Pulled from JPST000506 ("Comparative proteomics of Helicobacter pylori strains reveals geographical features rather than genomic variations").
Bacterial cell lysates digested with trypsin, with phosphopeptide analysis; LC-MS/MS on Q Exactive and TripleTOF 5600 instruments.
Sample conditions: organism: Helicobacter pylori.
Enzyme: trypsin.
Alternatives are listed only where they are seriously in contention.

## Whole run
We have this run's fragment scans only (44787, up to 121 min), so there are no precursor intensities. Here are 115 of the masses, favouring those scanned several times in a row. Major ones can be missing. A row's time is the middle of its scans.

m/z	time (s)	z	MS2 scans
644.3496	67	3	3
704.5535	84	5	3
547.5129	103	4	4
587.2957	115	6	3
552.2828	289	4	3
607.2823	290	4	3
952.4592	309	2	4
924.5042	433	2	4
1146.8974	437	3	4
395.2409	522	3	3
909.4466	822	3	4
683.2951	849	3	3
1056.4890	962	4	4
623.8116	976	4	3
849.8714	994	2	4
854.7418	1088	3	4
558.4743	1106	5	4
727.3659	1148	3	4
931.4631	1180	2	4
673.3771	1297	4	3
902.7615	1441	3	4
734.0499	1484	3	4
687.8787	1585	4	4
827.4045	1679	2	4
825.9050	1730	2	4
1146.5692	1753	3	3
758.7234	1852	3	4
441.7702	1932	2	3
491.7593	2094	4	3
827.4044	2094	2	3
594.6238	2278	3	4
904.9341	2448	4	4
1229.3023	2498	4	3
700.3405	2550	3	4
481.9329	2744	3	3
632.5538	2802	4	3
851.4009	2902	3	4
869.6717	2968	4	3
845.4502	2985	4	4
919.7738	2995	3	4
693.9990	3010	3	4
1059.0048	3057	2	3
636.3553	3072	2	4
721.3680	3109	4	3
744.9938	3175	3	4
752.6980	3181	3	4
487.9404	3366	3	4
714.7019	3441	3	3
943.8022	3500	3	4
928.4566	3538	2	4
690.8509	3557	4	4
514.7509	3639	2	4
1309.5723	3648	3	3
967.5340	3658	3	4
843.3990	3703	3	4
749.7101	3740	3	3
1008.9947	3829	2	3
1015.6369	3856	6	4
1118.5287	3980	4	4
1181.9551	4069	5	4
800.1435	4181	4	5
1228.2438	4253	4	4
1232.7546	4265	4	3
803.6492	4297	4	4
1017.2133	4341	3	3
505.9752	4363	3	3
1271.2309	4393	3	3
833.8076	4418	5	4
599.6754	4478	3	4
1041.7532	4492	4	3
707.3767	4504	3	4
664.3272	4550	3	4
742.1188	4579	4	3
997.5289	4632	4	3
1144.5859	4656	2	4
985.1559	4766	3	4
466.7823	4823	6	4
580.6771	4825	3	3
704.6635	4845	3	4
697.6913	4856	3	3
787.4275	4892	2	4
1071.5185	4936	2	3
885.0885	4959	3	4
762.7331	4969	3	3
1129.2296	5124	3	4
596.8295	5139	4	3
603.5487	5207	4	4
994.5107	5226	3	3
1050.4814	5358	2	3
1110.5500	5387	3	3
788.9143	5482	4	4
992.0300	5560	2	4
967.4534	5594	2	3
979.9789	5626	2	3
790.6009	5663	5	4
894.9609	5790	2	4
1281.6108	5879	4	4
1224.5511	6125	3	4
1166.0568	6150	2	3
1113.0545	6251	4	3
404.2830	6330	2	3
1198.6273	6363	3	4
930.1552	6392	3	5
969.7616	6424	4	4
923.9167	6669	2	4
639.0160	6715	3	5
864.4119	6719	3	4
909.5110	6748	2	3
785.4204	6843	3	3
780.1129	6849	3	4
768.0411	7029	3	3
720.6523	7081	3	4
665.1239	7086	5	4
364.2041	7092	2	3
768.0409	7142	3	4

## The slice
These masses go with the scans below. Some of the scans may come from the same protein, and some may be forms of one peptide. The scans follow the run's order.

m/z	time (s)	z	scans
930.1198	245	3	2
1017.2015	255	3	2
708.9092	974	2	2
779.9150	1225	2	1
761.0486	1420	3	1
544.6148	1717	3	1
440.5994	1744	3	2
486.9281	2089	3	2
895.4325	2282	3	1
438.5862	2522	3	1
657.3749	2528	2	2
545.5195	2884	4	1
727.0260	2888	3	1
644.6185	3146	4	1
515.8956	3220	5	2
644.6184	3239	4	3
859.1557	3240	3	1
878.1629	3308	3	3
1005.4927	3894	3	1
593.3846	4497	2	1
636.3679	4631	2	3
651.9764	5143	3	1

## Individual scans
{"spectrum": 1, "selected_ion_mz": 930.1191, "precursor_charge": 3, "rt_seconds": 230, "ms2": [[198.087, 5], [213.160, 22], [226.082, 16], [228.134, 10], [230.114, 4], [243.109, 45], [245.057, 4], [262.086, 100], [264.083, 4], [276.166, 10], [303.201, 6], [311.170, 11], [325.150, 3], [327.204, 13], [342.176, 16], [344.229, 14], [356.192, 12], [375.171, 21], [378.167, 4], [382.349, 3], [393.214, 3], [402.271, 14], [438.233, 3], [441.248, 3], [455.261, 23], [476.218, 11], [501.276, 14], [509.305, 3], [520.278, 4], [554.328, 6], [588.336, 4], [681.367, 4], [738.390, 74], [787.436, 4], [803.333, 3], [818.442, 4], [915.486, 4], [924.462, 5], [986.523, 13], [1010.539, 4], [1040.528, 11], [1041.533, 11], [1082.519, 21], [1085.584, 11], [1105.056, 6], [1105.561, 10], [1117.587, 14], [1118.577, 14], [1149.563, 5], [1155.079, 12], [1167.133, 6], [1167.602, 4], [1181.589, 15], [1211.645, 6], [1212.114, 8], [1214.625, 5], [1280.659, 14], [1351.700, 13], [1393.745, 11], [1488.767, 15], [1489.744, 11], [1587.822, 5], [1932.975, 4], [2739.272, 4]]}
Labelled peaks: -
Peptide: no peptide assigned
Part of the spectrum fits: VLNQVGLETFVVHHEVAQAQGEVGVK/3 at m/z 929.83, with b2 213.16, y3 303.20, b3 327.20, y4 402.27, b4 455.26, b5 554.33, y6 588.34, y8 787.44, y9 915.49, y10 986.52, y11 1085.58, y12 1214.63, y13 1351.70, y14 1488.77, y15 1587.82

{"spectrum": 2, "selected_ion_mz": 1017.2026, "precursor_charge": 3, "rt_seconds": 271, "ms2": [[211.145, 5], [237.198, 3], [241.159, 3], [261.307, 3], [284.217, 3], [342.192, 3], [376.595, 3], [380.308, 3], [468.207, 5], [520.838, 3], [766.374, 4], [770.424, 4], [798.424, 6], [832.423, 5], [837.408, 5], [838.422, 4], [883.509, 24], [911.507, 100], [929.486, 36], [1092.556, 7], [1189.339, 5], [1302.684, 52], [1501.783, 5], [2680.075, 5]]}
Labelled peaks: -
Peptide: unknown

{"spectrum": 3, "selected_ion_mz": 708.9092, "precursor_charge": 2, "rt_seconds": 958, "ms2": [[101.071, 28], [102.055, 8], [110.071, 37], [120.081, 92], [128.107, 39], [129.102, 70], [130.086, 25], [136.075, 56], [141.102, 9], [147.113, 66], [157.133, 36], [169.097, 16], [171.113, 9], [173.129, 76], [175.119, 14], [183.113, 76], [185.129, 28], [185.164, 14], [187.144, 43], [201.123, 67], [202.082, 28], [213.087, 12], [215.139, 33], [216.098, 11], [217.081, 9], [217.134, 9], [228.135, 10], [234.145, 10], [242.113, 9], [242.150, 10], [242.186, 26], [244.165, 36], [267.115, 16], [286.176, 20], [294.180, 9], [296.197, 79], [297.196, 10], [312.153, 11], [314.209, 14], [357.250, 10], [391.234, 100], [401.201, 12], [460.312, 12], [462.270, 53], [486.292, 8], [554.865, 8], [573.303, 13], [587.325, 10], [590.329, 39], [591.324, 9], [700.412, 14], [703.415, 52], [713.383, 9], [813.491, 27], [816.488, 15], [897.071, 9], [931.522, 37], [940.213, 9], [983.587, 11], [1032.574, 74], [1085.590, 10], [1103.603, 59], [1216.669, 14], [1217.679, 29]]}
Labelled peaks:
| m/z | ion |
|---|---|
| 101.07 | imm. Q |
| 120.08 | imm. F |
| 129.10 | y1-H2O |
| 130.09 | y1-NH3 |
| 141.10 | internal AP-CO |
| 147.11 | y1 |
| 157.13 | internal LA-CO |
| 169.10 | internal AP |
| 173.13 | a2 |
| 183.11 | b2-H2O |
| 185.13 | internal LA |
| 187.14 | internal TL-CO |
| 201.12 | b2 |
| 215.14 | internal TL |
| 217.08 | internal TD |
| 242.15 | internal IQ |
| 286.18 | internal TLA |
| 294.18 | y2 |
| 296.20 | b3-H2O |
| 297.20 | b3-H2O isotope |
| 314.21 | b3 |
| 391.23 | y3 |
| 401.20 | internal LATD |
| 462.27 | y4 |
| 486.29 | b5 |
| 573.30 | y5-NH3 |
| 590.33 | y5 |
| 591.32 | y5 isotope |
| 703.42 | y6 |
| 816.49 | y7 |
| 931.52 | y8 |
| 1032.57 | y9 |
| 1085.59 | y10-H2O |
| 1103.60 | y10 |
Peptide: VTLATDIIQAPFK
Posterior probability: 99%
From: a variant or close relative of DUF3971 domain-containing protein (HGK51_02880, A0ABD7CBS3)

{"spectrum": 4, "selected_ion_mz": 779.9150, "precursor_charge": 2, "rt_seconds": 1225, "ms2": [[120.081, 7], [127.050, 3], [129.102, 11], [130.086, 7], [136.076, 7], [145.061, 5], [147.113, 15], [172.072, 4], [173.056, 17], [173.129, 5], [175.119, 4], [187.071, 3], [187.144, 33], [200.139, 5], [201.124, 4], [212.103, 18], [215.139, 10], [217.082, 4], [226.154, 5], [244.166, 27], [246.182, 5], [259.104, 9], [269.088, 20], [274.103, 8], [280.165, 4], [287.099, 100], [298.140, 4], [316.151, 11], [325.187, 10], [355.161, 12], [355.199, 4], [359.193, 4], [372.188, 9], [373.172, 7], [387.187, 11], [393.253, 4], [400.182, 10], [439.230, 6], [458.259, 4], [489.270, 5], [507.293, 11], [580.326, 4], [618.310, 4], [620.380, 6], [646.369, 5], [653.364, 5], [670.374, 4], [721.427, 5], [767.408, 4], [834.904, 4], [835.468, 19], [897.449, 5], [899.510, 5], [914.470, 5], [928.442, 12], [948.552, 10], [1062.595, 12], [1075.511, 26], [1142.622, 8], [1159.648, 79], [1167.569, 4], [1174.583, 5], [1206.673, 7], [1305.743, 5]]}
Labelled peaks:
| m/z | ion |
|---|---|
| 120.08 | imm. F |
| 129.10 | y1-H2O |
| 130.09 | y1-NH3 |
| 145.06 | a2 |
| 147.11 | y1 |
| 172.07 | internal GN |
| 173.06 | b2 |
| 187.14 | internal TL-CO |
| 212.10 | internal PN |
| 215.14 | internal TL |
| 246.18 | y2 |
| 259.10 | a3 |
| 269.09 | b3-H2O |
| 287.10 | b3 |
| 325.19 | internal NLP |
| 372.19 | a4 |
| 393.25 | y3 |
| 400.18 | b4 |
| 439.23 | internal NLPN |
| 507.29 | y4 |
| 580.33 | y10 2+ |
| 620.38 | y5 |
| 653.36 | internal PNINTL |
| 721.43 | y6 |
| 835.47 | y7 |
| 948.55 | y8 |
| 1062.60 | y9 |
| 1142.62 | y10-NH3 |
| 1159.65 | y10 |
Peptide: DGNLPNINTLNFVK
Posterior probability: 99%
From: UPF0763 protein HP_0664 (HP_0664, P64663)
Further peaks fit a co-eluting peptide: LSDAVFFYENDLK/2 at m/z 780.88, with b2 201.12, b3 316.15, b4 387.19, y4 489.27, y5 618.31, y7 928.44, y8 1075.51, y9 1174.58

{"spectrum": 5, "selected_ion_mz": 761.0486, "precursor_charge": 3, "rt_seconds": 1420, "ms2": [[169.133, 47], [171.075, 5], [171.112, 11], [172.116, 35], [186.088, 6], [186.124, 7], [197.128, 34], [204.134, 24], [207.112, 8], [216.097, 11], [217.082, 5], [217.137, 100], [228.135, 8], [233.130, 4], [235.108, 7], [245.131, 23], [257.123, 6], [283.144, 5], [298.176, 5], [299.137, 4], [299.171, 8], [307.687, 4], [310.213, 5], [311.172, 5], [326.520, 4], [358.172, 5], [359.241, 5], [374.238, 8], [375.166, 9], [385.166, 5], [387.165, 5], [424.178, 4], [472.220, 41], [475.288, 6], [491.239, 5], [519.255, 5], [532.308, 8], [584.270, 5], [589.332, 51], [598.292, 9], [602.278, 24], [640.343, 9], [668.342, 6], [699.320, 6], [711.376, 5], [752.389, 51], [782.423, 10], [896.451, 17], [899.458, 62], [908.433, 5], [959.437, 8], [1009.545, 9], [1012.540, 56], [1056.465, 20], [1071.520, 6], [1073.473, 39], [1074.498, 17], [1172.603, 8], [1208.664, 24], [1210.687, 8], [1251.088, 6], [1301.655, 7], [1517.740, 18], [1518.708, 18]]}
Labelled peaks:
| m/z | ion |
|---|---|
| 169.13 | internal PV-CO |
| 171.11 | b2 |
| 186.12 | y2-H2O |
| 197.13 | internal PV |
| 204.13 | y2 |
| 216.10 | internal QS |
| 217.08 | internal DT |
| 228.14 | internal GLG |
| 299.17 | b3 |
| 310.21 | internal PVL |
| 311.17 | internal NPV |
| 358.17 | internal PPY |
| 374.24 | y4 |
| 375.17 | internal PYN |
| 472.22 | internal PPYN |
| 475.29 | y5 |
| 532.31 | y6 |
| 584.27 | b6-H2O |
| 589.33 | y7 |
| 602.28 | b6 |
| 668.34 | internal PPYNPV |
| 699.32 | b7 |
| 752.39 | y8 |
| 899.46 | y9 |
| 959.44 | b9 |
| 1012.54 | y10 |
| 1056.47 | b10-NH3 |
| 1073.47 | b10 |
| 1208.66 | y12 |
Peptide: VAQSDTPPYNPVLFYGGTGLGK
Posterior probability: 90%
From: Chromosomal replication initiator protein DnaA (dnaA, O26057)

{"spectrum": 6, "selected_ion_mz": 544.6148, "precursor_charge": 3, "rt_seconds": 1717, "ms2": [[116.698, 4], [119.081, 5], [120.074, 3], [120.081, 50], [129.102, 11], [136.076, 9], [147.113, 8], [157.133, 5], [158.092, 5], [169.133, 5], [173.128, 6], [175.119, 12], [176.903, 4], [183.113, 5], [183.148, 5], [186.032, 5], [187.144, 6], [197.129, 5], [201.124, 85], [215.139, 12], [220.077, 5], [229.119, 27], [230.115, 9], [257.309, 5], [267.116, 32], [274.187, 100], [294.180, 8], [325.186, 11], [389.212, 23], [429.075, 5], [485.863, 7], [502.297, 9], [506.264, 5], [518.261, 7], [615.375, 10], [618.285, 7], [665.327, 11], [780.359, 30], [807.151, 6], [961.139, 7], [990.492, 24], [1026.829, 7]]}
Labelled peaks:
| m/z | ion |
|---|---|
| 120.08 | imm. F |
| 158.09 | y1-NH3 |
| 175.12 | y1 |
| 187.14 | internal IT-CO |
| 197.13 | internal IT-H2O |
| 201.12 | a2 |
| 215.14 | internal IT |
| 229.12 | b2 |
| 230.12 | internal TQ |
| 274.19 | y2 |
| 389.21 | y3 |
| 518.26 | y4 |
| 665.33 | y5 |
| 780.36 | y6 |
| 990.49 | y8 |
Peptide: DIITQAPIDFEDVR
Posterior probability: 99%
From: UPF0763 protein HP_0664 (HP_0664, P64663)

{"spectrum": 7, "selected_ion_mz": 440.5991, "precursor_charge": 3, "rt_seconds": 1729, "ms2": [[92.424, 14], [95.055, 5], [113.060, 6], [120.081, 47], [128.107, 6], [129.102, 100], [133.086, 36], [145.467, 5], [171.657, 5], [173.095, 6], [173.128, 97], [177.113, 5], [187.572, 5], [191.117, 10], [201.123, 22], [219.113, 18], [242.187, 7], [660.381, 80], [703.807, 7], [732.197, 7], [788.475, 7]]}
Labelled peaks:
| m/z | ion |
|---|---|
| 120.08 | imm. F |
| 173.13 | a2 |
| 191.12 | internal AF-CO |
| 201.12 | b2 |
| 219.11 | internal AF |
| 242.19 | internal LK |
| 660.38 | y5 |
| 788.48 | y6 |
Peptide: SLAFLKPLFQR
Posterior probability: 90%
From: DUF3971 domain-containing protein (HGK51_02880, A0ABD7CBS3)

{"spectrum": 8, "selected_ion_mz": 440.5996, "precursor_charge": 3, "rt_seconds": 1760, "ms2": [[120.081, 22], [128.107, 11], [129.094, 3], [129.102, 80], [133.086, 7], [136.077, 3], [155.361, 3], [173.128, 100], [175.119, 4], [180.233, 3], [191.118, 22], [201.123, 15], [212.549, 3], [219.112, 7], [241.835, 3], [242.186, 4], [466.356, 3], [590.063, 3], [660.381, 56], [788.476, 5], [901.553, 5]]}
The same precursor as scan 7. The peaks in common include that scan's b2, y5 and y6.
Labelled peaks:
| m/z | ion |
|---|---|
| 120.08 | imm. F |
| 173.13 | a2 |
| 175.12 | y1 |
| 191.12 | internal AF-CO |
| 201.12 | b2 |
| 219.11 | internal AF |
| 242.19 | internal LK |
| 660.38 | y5 |
| 788.48 | y6 |
| 901.55 | y7 |
Peptide: SLAFLKPLFQR
Posterior probability: 99%
From: DUF3971 domain-containing protein (HGK51_02880, A0ABD7CBS3)

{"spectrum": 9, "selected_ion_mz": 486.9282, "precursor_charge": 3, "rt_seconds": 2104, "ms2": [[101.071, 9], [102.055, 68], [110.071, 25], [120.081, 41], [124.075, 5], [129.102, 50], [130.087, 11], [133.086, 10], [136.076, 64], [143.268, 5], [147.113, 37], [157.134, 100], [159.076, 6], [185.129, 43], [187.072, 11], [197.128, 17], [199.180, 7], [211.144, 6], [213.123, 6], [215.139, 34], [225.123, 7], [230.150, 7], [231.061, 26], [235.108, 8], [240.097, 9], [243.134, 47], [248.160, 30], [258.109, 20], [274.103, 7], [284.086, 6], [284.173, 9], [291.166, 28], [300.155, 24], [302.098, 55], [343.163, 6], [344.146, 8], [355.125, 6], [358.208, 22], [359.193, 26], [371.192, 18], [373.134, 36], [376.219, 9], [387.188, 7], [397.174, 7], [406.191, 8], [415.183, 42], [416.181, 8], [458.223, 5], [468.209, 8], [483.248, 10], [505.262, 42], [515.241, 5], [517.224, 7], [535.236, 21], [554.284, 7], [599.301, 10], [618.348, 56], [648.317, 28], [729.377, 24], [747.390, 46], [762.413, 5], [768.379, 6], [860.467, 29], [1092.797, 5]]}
Labelled peaks:
| m/z | ion |
|---|---|
| 101.07 | imm. Q |
| 102.06 | imm. E |
| 129.10 | y1-H2O |
| 130.09 | y1-NH3 |
| 147.11 | y1 |
| 157.13 | a2 |
| 159.08 | internal DA-CO |
| 185.13 | b2 |
| 187.07 | internal DA |
| 215.14 | internal LE-CO |
| 225.12 | internal LE-H2O |
| 230.15 | y2-H2O |
| 231.06 | internal DD |
| 240.10 | internal EQ-H2O |
| 243.13 | internal LE |
| 248.16 | y2 |
| 258.11 | internal EQ |
| 300.16 | b3 |
| 302.10 | internal DDA |
| 344.15 | internal LDD |
| 358.21 | y3-H2O |
| 359.19 | y3-NH3 |
| 371.19 | internal LEQ |
| 376.22 | y3 |
| 387.19 | a4 |
| 397.17 | b4-H2O |
| 415.18 | b4 |
| 416.18 | b4 isotope |
| 468.21 | b5-H2O |
| 505.26 | y4 |
| 599.30 | b6 |
| 618.35 | y5 |
| 729.38 | y6-H2O |
| 747.39 | y6 |
| 860.47 | y7 |
Peptide: ALDDAILELEQTK
Posterior probability: 99%
From: DNA polymerase III subunit gamma/tau (dnaX, A0AAW8XH25)

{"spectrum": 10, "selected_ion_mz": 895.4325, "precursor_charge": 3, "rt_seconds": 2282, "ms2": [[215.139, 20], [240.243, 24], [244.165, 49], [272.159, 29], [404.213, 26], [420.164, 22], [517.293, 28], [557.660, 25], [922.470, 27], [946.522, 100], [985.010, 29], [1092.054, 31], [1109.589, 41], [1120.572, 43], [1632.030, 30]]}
Labelled peaks:
| m/z | ion |
|---|---|
| 215.14 | a2 |
| 272.16 | internal SAL |
| 404.21 | y3 |
| 517.29 | y4 |
| 946.52 | y9 |
| 1109.59 | y10 |
Peptide: ELELKDEDVAC(cam)C(cam)LYGTSALLQEK
Posterior probability: 60%
From: Pseudaminic acid cytidylyltransferase (pseF, A0A438ZPI5), if the peptide is right

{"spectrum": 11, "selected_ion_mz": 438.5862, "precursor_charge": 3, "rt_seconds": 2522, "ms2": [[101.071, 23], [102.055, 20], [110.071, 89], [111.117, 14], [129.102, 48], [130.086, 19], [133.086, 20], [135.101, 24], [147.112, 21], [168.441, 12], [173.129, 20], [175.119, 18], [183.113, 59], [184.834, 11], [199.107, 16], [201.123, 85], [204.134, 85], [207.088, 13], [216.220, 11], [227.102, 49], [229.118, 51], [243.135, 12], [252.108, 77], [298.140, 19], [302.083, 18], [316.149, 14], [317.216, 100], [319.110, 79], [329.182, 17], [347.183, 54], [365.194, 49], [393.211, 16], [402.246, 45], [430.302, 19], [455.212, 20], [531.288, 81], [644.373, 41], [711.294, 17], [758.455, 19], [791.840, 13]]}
Labelled peaks:
| m/z | ion |
|---|---|
| 101.07 | imm. Q |
| 102.06 | a1 |
| 175.12 | y1 |
| 201.12 | a2 |
| 229.12 | b2 |
| 298.14 | b3-H2O |
| 316.15 | b3 |
| 329.18 | internal SLQ |
| 402.25 | y3 |
| 531.29 | y4 |
| 644.37 | y5 |
Peptide: EVSLQLLENLR
Posterior probability: 99%
From: UPF0763 protein HP_0664 (HP_0664, P64663)

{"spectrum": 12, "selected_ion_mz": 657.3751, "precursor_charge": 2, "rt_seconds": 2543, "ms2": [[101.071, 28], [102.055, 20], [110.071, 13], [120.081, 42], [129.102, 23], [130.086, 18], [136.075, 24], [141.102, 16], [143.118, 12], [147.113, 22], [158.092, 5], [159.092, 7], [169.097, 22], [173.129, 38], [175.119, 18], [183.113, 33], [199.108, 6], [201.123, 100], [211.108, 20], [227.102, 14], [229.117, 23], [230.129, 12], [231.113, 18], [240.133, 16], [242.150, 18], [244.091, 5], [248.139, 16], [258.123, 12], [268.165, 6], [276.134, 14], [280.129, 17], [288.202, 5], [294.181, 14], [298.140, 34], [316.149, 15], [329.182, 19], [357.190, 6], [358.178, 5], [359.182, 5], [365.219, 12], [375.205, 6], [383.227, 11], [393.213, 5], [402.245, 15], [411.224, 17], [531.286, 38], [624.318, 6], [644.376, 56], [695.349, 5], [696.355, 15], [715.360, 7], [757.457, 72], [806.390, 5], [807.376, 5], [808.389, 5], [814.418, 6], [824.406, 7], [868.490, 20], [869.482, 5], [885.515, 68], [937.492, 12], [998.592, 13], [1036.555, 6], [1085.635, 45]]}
The same neutral mass as scan 11, at another charge and at about the same time. Shared peaks include that scan's b2, b3, y1, y3, y4 and y5.
Labelled peaks:
| m/z | ion |
|---|---|
| 101.07 | imm. Q |
| 102.06 | a1 |
| 158.09 | y1-NH3 |
| 175.12 | y1 |
| 201.12 | a2 |
| 211.11 | b2-H2O |
| 229.12 | b2 |
| 242.15 | internal LQ |
| 244.09 | internal EN |
| 288.20 | y2 |
| 298.14 | b3-H2O |
| 316.15 | b3 |
| 329.18 | internal SLQ |
| 402.25 | y3 |
| 411.22 | b4-H2O |
| 531.29 | y4 |
| 644.38 | y5 |
| 757.46 | y6 |
| 868.49 | y7-NH3 |
| 869.48 | y7-NH3 isotope |
| 885.52 | y7 |
| 998.59 | y8 |
| 1085.64 | y9 |
Peptide: EVSLQLLENLR
Posterior probability: 99%
From: UPF0763 protein HP_0664 (HP_0664, P64663)

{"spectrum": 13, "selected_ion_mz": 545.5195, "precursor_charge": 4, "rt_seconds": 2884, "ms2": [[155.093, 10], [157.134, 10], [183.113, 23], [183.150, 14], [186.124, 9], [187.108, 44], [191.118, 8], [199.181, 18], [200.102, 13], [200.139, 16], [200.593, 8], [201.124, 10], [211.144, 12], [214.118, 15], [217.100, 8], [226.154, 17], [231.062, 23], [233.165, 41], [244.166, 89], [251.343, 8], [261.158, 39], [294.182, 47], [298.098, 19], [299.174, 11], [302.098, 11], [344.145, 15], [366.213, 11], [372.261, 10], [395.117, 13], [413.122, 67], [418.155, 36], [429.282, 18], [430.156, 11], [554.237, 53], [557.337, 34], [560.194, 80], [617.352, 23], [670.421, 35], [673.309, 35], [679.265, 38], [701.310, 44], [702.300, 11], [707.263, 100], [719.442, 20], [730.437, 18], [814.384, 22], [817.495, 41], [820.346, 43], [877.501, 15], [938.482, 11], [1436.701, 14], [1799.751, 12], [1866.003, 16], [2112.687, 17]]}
Labelled peaks:
| m/z | ion |
|---|---|
| 226.15 | y2-H2O |
| 244.17 | y2 |
| 298.10 | b2 |
| 299.17 | internal LQG |
| 302.10 | internal DDA |
| 344.15 | internal LDD |
| 372.26 | y3 |
| 395.12 | b3-H2O |
| 413.12 | b3 |
| 429.28 | y4 |
| 430.16 | internal DDAQ |
| 557.34 | y5 |
| 560.19 | b4 |
| 670.42 | y6 |
| 679.27 | a5 |
| 707.26 | b5 |
| 817.50 | y7 |
| 820.35 | b6 |
Peptide: HC(cam)DFFLLDDAQFLQGKPK
Posterior probability: 99%
From: Chromosomal replication initiator protein DnaA (dnaA, O26057)

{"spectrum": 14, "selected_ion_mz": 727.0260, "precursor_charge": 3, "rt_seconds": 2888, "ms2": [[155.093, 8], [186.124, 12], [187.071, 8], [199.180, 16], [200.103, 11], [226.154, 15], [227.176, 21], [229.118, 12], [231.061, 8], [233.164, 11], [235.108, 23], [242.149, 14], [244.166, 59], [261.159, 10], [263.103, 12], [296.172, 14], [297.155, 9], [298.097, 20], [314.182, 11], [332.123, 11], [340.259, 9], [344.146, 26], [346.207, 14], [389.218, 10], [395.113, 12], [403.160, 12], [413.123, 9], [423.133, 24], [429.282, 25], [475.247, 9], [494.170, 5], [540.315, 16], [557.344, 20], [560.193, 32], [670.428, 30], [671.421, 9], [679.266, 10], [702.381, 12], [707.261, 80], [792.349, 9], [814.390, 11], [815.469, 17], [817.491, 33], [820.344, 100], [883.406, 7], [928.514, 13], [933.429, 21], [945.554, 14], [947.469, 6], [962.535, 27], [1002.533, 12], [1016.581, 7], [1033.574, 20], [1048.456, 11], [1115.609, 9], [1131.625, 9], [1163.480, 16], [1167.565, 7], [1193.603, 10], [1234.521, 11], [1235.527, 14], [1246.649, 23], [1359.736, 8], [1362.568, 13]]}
The same neutral mass as scan 13, in a different charge state and at about the same time. Recurring here: that scan's b4, b5, b6, y2, y4, y5, y6 and y7.
Labelled peaks:
| m/z | ion |
|---|---|
| 186.12 | internal GK |
| 187.07 | internal DA |
| 199.18 | internal LL-CO |
| 200.10 | internal AQ |
| 226.15 | y2-H2O |
| 227.18 | internal LL |
| 229.12 | internal LD |
| 231.06 | internal DD |
| 233.16 | internal FL-CO |
| 235.11 | internal DF-CO |
| 242.15 | internal LQ |
| 244.17 | y2 |
| 261.16 | internal FL |
| 263.10 | internal DF |
| 298.10 | b2 |
| 314.18 | internal QGK |
| 344.15 | internal LDD |
| 389.22 | internal QFL |
| 395.11 | b3-H2O |
| 413.12 | b3 |
| 423.13 | internal C(cam)DF |
| 429.28 | y4 |
| 540.32 | y5-NH3 |
| 557.34 | y5 |
| 560.19 | b4 |
| 670.43 | y6 |
| 671.42 | y6 isotope |
| 679.27 | a5 |
| 707.26 | b5 |
| 792.35 | a6 |
| 817.49 | y7 |
| 820.34 | b6 |
| 928.51 | y8-NH3 |
| 933.43 | b7 |
| 945.55 | y8 |
| 1016.58 | y9 |
| 1048.46 | b8 |
| 1131.63 | y10 |
| 1163.48 | b9 |
| 1234.52 | b10 |
| 1235.53 | b10 isotope |
| 1246.65 | y11 |
| 1359.74 | y12 |
| 1362.57 | b11 |
Peptide: HC(cam)DFFLLDDAQFLQGKPK
Posterior probability: 99%
From: Chromosomal replication initiator protein DnaA (dnaA, O26057)

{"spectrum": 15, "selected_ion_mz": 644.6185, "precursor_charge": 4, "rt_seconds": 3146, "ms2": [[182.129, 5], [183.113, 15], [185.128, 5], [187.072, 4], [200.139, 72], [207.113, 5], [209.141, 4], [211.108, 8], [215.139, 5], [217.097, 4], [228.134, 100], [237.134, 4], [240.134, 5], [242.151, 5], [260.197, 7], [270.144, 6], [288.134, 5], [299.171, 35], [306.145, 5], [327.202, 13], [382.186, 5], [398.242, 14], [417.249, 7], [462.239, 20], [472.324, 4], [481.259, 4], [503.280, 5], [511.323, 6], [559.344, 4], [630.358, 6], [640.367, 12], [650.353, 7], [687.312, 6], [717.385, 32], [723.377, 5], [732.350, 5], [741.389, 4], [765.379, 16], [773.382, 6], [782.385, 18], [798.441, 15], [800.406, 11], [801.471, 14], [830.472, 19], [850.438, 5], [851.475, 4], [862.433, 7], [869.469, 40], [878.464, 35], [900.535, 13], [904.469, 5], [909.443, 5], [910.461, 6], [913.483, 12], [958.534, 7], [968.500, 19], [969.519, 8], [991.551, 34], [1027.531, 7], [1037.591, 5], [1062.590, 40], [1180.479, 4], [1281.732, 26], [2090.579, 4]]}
Labelled peaks:
| m/z | ion |
|---|---|
| 228.13 | internal GAV |
| 260.20 | y2 |
| 270.14 | internal PAT |
| 327.20 | internal VVQ |
| 382.19 | internal PFH |
| 398.24 | b4 |
| 481.26 | internal VPFH |
| 511.32 | b5 |
| 559.34 | y5 |
| 640.37 | b6 |
| 723.38 | internal PFHVLE |
| 798.44 | b8 |
| 801.47 | y7 |
| 851.48 | b9-H2O |
| 869.47 | b9 |
| 900.54 | y8 |
| 1037.59 | y9 |
| 1281.73 | y11 |
Peptide: KPATLETGAVVQVPFHVLEGEIIK
Posterior probability: 99%
From: Elongation factor P (efp, P56004)

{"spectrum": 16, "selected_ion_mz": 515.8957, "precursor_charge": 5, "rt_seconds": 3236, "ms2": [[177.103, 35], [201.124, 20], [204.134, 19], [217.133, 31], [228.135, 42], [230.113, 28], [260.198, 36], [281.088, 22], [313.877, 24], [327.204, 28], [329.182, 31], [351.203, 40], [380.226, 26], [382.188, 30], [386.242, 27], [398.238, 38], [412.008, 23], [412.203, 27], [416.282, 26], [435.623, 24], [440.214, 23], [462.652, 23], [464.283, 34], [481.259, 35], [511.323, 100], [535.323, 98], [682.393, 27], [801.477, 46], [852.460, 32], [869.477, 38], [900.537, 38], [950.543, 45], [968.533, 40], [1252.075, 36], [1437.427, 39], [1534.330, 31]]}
The same neutral mass as scan 15, at another charge. Recurring here: that scan's b4, b5, b9, y2, y7 and y8.
Labelled peaks:
| m/z | ion |
|---|---|
| 228.14 | internal GAV |
| 230.11 | internal TGA |
| 260.20 | y2 |
| 327.20 | internal VVQ |
| 329.18 | internal TGAV |
| 380.23 | b4-H2O |
| 382.19 | internal PFH |
| 398.24 | b4 |
| 481.26 | internal VPFH |
| 511.32 | b5 |
| 682.39 | y12-NH3 2+ |
| 801.48 | y7 |
| 852.46 | b9-NH3 |
| 869.48 | b9 |
| 900.54 | y8 |
| 950.54 | b10-H2O |
| 968.53 | b10 |
Peptide: KPATLETGAVVQVPFHVLEGEIIK
Posterior probability: 90%
From: Elongation factor P (efp, P56004)

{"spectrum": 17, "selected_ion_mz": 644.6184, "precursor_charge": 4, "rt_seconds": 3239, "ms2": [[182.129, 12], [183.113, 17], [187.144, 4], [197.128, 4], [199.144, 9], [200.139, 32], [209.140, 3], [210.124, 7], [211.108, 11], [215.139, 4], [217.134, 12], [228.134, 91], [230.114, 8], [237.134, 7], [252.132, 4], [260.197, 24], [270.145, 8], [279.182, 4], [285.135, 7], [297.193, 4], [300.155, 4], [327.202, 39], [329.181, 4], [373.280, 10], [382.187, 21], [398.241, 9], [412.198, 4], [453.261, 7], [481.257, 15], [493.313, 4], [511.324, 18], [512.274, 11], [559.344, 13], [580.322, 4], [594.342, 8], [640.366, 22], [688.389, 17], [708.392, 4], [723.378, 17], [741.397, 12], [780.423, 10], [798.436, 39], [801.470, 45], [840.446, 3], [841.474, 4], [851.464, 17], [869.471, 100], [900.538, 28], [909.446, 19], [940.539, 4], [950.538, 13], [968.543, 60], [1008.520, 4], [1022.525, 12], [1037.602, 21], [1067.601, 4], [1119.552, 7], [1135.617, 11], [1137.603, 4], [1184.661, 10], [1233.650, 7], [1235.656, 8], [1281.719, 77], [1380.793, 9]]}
Same precursor as scan 15, but 2 min later. The peaks in common include that scan's b8, b9, y2, y5, y7, y8, y9 and y11.
Labelled peaks:
| m/z | ion |
|---|---|
| 187.14 | y3 2+ |
| 197.13 | internal VP |
| 199.14 | internal VV |
| 200.14 | internal VQ-CO |
| 209.14 | internal HV-CO |
| 215.14 | internal TL |
| 228.13 | internal VQ |
| 230.11 | internal TGA |
| 237.13 | internal HV |
| 252.13 | internal PAT-H2O |
| 260.20 | y2 |
| 270.15 | internal PAT |
| 279.18 | b3-H2O |
| 285.14 | internal FH |
| 297.19 | b3 |
| 300.16 | internal LEG |
| 327.20 | internal VVQ |
| 329.18 | internal TGAV |
| 373.28 | y3 |
| 382.19 | internal PFH |
| 398.24 | b4 |
| 481.26 | internal VPFH |
| 493.31 | b5-H2O |
| 511.32 | b5 |
| 512.27 | internal PATLE |
| 559.34 | y5 |
| 594.34 | internal PFHVL |
| 640.37 | b6 |
| 688.39 | y6 |
| 723.38 | internal PFHVLE |
| 780.42 | b8-H2O |
| 798.44 | b8 |
| 801.47 | y7 |
| 841.47 | a9 |
| 851.46 | b9-H2O |
| 869.47 | b9 |
| 900.54 | y8 |
| 940.54 | a10 |
| 950.54 | b10-H2O |
| 968.54 | b10 |
| 1037.60 | y9 |
| 1067.60 | b11 |
| 1184.66 | y10 |
| 1281.72 | y11 |
| 1380.79 | y12 |
Peptide: KPATLETGAVVQVPFHVLEGEIIK
Posterior probability: 99%
From: Elongation factor P (efp, P56004)

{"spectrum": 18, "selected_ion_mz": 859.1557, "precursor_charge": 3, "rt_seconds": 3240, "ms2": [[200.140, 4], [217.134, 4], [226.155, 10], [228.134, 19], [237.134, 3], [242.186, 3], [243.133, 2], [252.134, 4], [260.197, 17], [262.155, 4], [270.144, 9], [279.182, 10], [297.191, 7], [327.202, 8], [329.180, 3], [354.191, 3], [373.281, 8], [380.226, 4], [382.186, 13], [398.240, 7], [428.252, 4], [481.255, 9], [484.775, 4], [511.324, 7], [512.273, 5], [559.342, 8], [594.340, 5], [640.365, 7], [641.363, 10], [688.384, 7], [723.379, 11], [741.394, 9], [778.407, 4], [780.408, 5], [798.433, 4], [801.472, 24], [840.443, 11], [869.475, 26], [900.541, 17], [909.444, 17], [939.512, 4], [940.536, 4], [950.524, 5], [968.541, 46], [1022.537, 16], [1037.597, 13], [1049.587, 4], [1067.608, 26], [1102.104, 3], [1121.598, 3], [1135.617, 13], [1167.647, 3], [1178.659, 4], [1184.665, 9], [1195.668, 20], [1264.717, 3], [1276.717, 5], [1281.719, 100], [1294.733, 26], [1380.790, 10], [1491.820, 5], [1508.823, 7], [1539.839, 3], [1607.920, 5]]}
The same neutral mass as scan 15, at another charge, but 2 min later. Recurring here: scan 15's b8, b9, y2, y5, y7, y8, y9 and y11.
Labelled peaks:
| m/z | ion |
|---|---|
| 200.14 | internal VQ-CO |
| 226.16 | b2 |
| 228.13 | internal VQ |
| 237.13 | internal HV |
| 242.19 | y2-H2O |
| 243.13 | internal LE |
| 252.13 | internal PAT-H2O |
| 260.20 | y2 |
| 270.14 | internal PAT |
| 279.18 | b3-H2O |
| 297.19 | b3 |
| 327.20 | internal VVQ |
| 329.18 | internal TGAV |
| 373.28 | y3 |
| 380.23 | b4-H2O |
| 382.19 | internal PFH |
| 398.24 | b4 |
| 481.26 | internal VPFH |
| 484.78 | b10 2+ |
| 511.32 | b5 |
| 512.27 | internal PATLE |
| 559.34 | y5 |
| 594.34 | internal PFHVL |
| 640.37 | b6 |
| 641.36 | y11 2+ |
| 688.38 | y6 |
| 723.38 | internal PFHVLE |
| 798.43 | b8 |
| 801.47 | y7 |
| 869.48 | b9 |
| 900.54 | y8 |
| 940.54 | a10 |
| 950.52 | b10-H2O |
| 968.54 | b10 |
| 1037.60 | y9 |
| 1049.59 | b11-H2O |
| 1067.61 | b11 |
| 1167.65 | y10-NH3 |
| 1184.67 | y10 |
| 1195.67 | b12 |
| 1276.72 | b13-H2O |
| 1281.72 | y11 |
| 1294.73 | b13 |
| 1380.79 | y12 |
| 1491.82 | y13-NH3 |
| 1607.92 | y14 |
Peptide: KPATLETGAVVQVPFHVLEGEIIK
Posterior probability: 99%
From: Elongation factor P (efp, P56004)

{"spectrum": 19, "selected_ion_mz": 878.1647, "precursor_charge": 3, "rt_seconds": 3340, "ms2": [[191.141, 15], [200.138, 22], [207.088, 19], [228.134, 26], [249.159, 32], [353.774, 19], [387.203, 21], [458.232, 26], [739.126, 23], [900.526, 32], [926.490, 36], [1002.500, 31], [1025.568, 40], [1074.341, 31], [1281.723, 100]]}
Labelled peaks:
| m/z | ion |
|---|---|
| 228.13 | b4 2+ |
| 900.53 | y8 |
| 926.49 | b9 |
| 1025.57 | b10 |
| 1281.72 | y11 |
Peptide: (cam)-KPATLETGAVVQVPFHVLEGEIIK
Posterior probability: 25%
Other possibilities: K(cam)PATLETGAVVQVPFHVLEGEIIK (5%)
From: Elongation factor P (efp, P56004), if the peptide is right

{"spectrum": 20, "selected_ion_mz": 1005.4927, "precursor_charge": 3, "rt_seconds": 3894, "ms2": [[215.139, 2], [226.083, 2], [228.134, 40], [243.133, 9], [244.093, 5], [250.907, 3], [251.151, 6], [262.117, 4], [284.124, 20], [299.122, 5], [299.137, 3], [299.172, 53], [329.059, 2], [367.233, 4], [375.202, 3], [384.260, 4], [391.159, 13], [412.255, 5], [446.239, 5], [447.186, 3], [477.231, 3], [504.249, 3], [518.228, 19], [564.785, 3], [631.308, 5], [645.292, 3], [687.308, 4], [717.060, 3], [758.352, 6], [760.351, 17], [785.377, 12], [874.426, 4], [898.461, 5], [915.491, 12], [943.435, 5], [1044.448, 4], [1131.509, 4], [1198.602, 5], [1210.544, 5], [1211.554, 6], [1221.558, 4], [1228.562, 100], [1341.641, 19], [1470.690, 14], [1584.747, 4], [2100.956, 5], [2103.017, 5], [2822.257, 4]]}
Labelled peaks: -
Peptide: unassigned

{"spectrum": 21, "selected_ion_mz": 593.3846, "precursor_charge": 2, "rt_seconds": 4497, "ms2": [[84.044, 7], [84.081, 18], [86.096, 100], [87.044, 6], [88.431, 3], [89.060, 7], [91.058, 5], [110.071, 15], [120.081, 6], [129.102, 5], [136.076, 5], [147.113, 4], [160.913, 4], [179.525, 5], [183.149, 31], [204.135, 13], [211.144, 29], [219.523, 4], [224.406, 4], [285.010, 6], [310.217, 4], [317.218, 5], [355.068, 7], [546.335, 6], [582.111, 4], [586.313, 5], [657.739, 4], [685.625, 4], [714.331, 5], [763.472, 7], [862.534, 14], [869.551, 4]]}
Labelled peaks:
| m/z | ion |
|---|---|
| 84.08 | imm. K-NH3 |
| 86.10 | imm. L/I |
| 129.10 | y1-H2O |
| 136.08 | imm. Y |
| 147.11 | y1 |
| 183.15 | a2 |
| 204.14 | y2 |
| 211.14 | b2 |
| 310.22 | internal PIV |
| 317.22 | y3 |
| 763.47 | y7 |
| 862.53 | y8 |
| 869.55 | b8 |
Peptide: IPIVGYLILGK
Posterior probability: 99%
From: a variant or close relative of DUF3971 domain-containing protein (HGK51_02880, A0ABD7CBS3)

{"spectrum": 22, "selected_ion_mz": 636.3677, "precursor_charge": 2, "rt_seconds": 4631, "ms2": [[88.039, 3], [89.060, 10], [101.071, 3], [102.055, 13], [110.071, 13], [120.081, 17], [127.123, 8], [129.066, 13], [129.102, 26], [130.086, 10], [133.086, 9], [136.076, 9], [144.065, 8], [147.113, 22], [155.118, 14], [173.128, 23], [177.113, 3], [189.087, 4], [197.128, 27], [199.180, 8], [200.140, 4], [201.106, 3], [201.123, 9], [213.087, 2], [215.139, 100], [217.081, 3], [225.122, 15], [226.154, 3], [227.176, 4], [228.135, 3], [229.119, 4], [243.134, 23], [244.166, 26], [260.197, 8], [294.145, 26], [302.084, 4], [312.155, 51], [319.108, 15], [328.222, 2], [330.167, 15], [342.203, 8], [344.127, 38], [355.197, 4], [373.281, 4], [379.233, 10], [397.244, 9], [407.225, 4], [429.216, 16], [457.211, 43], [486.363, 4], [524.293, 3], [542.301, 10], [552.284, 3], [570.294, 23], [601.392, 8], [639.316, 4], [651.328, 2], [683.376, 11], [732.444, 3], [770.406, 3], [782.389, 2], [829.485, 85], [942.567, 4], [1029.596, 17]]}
Labelled peaks:
| m/z | ion |
|---|---|
| 88.04 | imm. D |
| 102.06 | a1 |
| 129.10 | y1-H2O |
| 130.09 | y1-NH3 |
| 147.11 | y1 |
| 173.13 | internal IS-CO |
| 199.18 | internal LI-CO |
| 201.12 | internal IS |
| 215.14 | a2 |
| 225.12 | b2-H2O |
| 227.18 | internal LI |
| 229.12 | internal DL |
| 243.13 | b2 |
| 260.20 | y2 |
| 312.16 | b3-H2O |
| 330.17 | b3 |
| 342.20 | internal DLI |
| 344.13 | internal PMD |
| 373.28 | y3 |
| 429.22 | internal SIPM |
| 457.21 | internal IPMD |
| 486.36 | y4 |
| 570.29 | internal PMDLI |
| 601.39 | y5 |
| 683.38 | internal PMDLIL |
| 829.49 | y7 |
| 942.57 | y8 |
| 1029.60 | y9 |
Peptide: EISIPMDLILK
Posterior probability: 99%
From: tRNA-2-methylthio-N(6)-dimethylallyladenosine synthase (miaB, P56131)

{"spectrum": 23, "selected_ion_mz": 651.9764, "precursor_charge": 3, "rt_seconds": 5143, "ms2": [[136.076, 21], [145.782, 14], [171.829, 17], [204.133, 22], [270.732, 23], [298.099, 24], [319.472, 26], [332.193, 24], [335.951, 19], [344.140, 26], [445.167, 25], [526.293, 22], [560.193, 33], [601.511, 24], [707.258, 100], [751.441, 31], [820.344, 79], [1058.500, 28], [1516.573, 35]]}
Against scan 13, the neutral mass is about 225.14 Da lighter. Shared peaks include scan 13's b2, b4, b5 and b6. Shifted by that mass: that scan's y4 to 204.13 (y2 here), y5 to 332.19 (y3 here).
Labelled peaks:
| m/z | ion |
|---|---|
| 204.13 | y2 |
| 298.10 | b2 |
| 332.19 | y3 |
| 344.14 | internal LDD |
| 560.19 | b4 |
| 707.26 | b5 |
| 820.34 | b6 |
Peptide: HC(cam)DFFLLDDAQFLQGK
Posterior probability: 90%
From: Chromosomal replication initiator protein DnaA (dnaA, O26057)

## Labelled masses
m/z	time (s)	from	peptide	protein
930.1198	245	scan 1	unknown	-
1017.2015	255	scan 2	unknown	-
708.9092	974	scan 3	VTLATDIIQAPFK	a variant or close relative of DUF3971 domain-containing protein (A0ABD7CBS3)
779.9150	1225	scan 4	DGNLPNINTLNFVK	HP_0664
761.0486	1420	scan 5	VAQSDTPPYNPVLFYGGTGLGK	dnaA
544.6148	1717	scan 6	DIITQAPIDFEDVR	HP_0664
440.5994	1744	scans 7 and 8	SLAFLKPLFQR	DUF3971 domain-containing protein (A0ABD7CBS3)
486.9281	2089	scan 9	ALDDAILELEQTK	dnaX
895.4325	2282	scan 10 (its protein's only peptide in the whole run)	ELELKDEDVAC(cam)C(cam)LYGTSALLQEK (uncertain)	pseF, if the peptide is right (rests on one peptide)
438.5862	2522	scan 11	EVSLQLLENLR	HP_0664
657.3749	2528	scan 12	EVSLQLLENLR	HP_0664
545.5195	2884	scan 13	HC(cam)DFFLLDDAQFLQGKPK	dnaA
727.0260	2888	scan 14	HC(cam)DFFLLDDAQFLQGKPK	dnaA
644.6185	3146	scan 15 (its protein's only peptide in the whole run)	KPATLETGAVVQVPFHVLEGEIIK	efp (rests on one peptide)
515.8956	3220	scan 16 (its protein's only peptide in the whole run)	KPATLETGAVVQVPFHVLEGEIIK	efp (rests on one peptide)
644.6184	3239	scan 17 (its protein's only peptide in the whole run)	KPATLETGAVVQVPFHVLEGEIIK	efp (rests on one peptide)
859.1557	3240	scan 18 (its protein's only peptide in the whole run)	KPATLETGAVVQVPFHVLEGEIIK	efp (rests on one peptide)
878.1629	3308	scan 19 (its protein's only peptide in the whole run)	(cam)-KPATLETGAVVQVPFHVLEGEIIK (only a guess)	efp, if the peptide is right (rests on one peptide)
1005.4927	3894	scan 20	unknown	-
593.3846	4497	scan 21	IPIVGYLILGK	a variant or close relative of DUF3971 domain-containing protein (A0ABD7CBS3)
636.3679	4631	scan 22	EISIPMDLILK	miaB
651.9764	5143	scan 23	HC(cam)DFFLLDDAQFLQGK	dnaA

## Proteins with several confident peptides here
- Scans 3, 7, 8 and 21: 3 peptides of DUF3971 domain-containing protein (HGK51_02880, A0ABD7CBS3) or of its close relatives.
- Scans 4, 6, 11 and 12: 3 peptides of UPF0763 protein HP_0664 (HP_0664, P64663). These scans cover residues 93-117 and 120-133 of its 171 residues.
- Scans 5, 13, 14 and 23: 3 peptides of Chromosomal replication initiator protein DnaA (dnaA, O26057). These scans cover residues 135-156 and 204-221 of its 457 residues.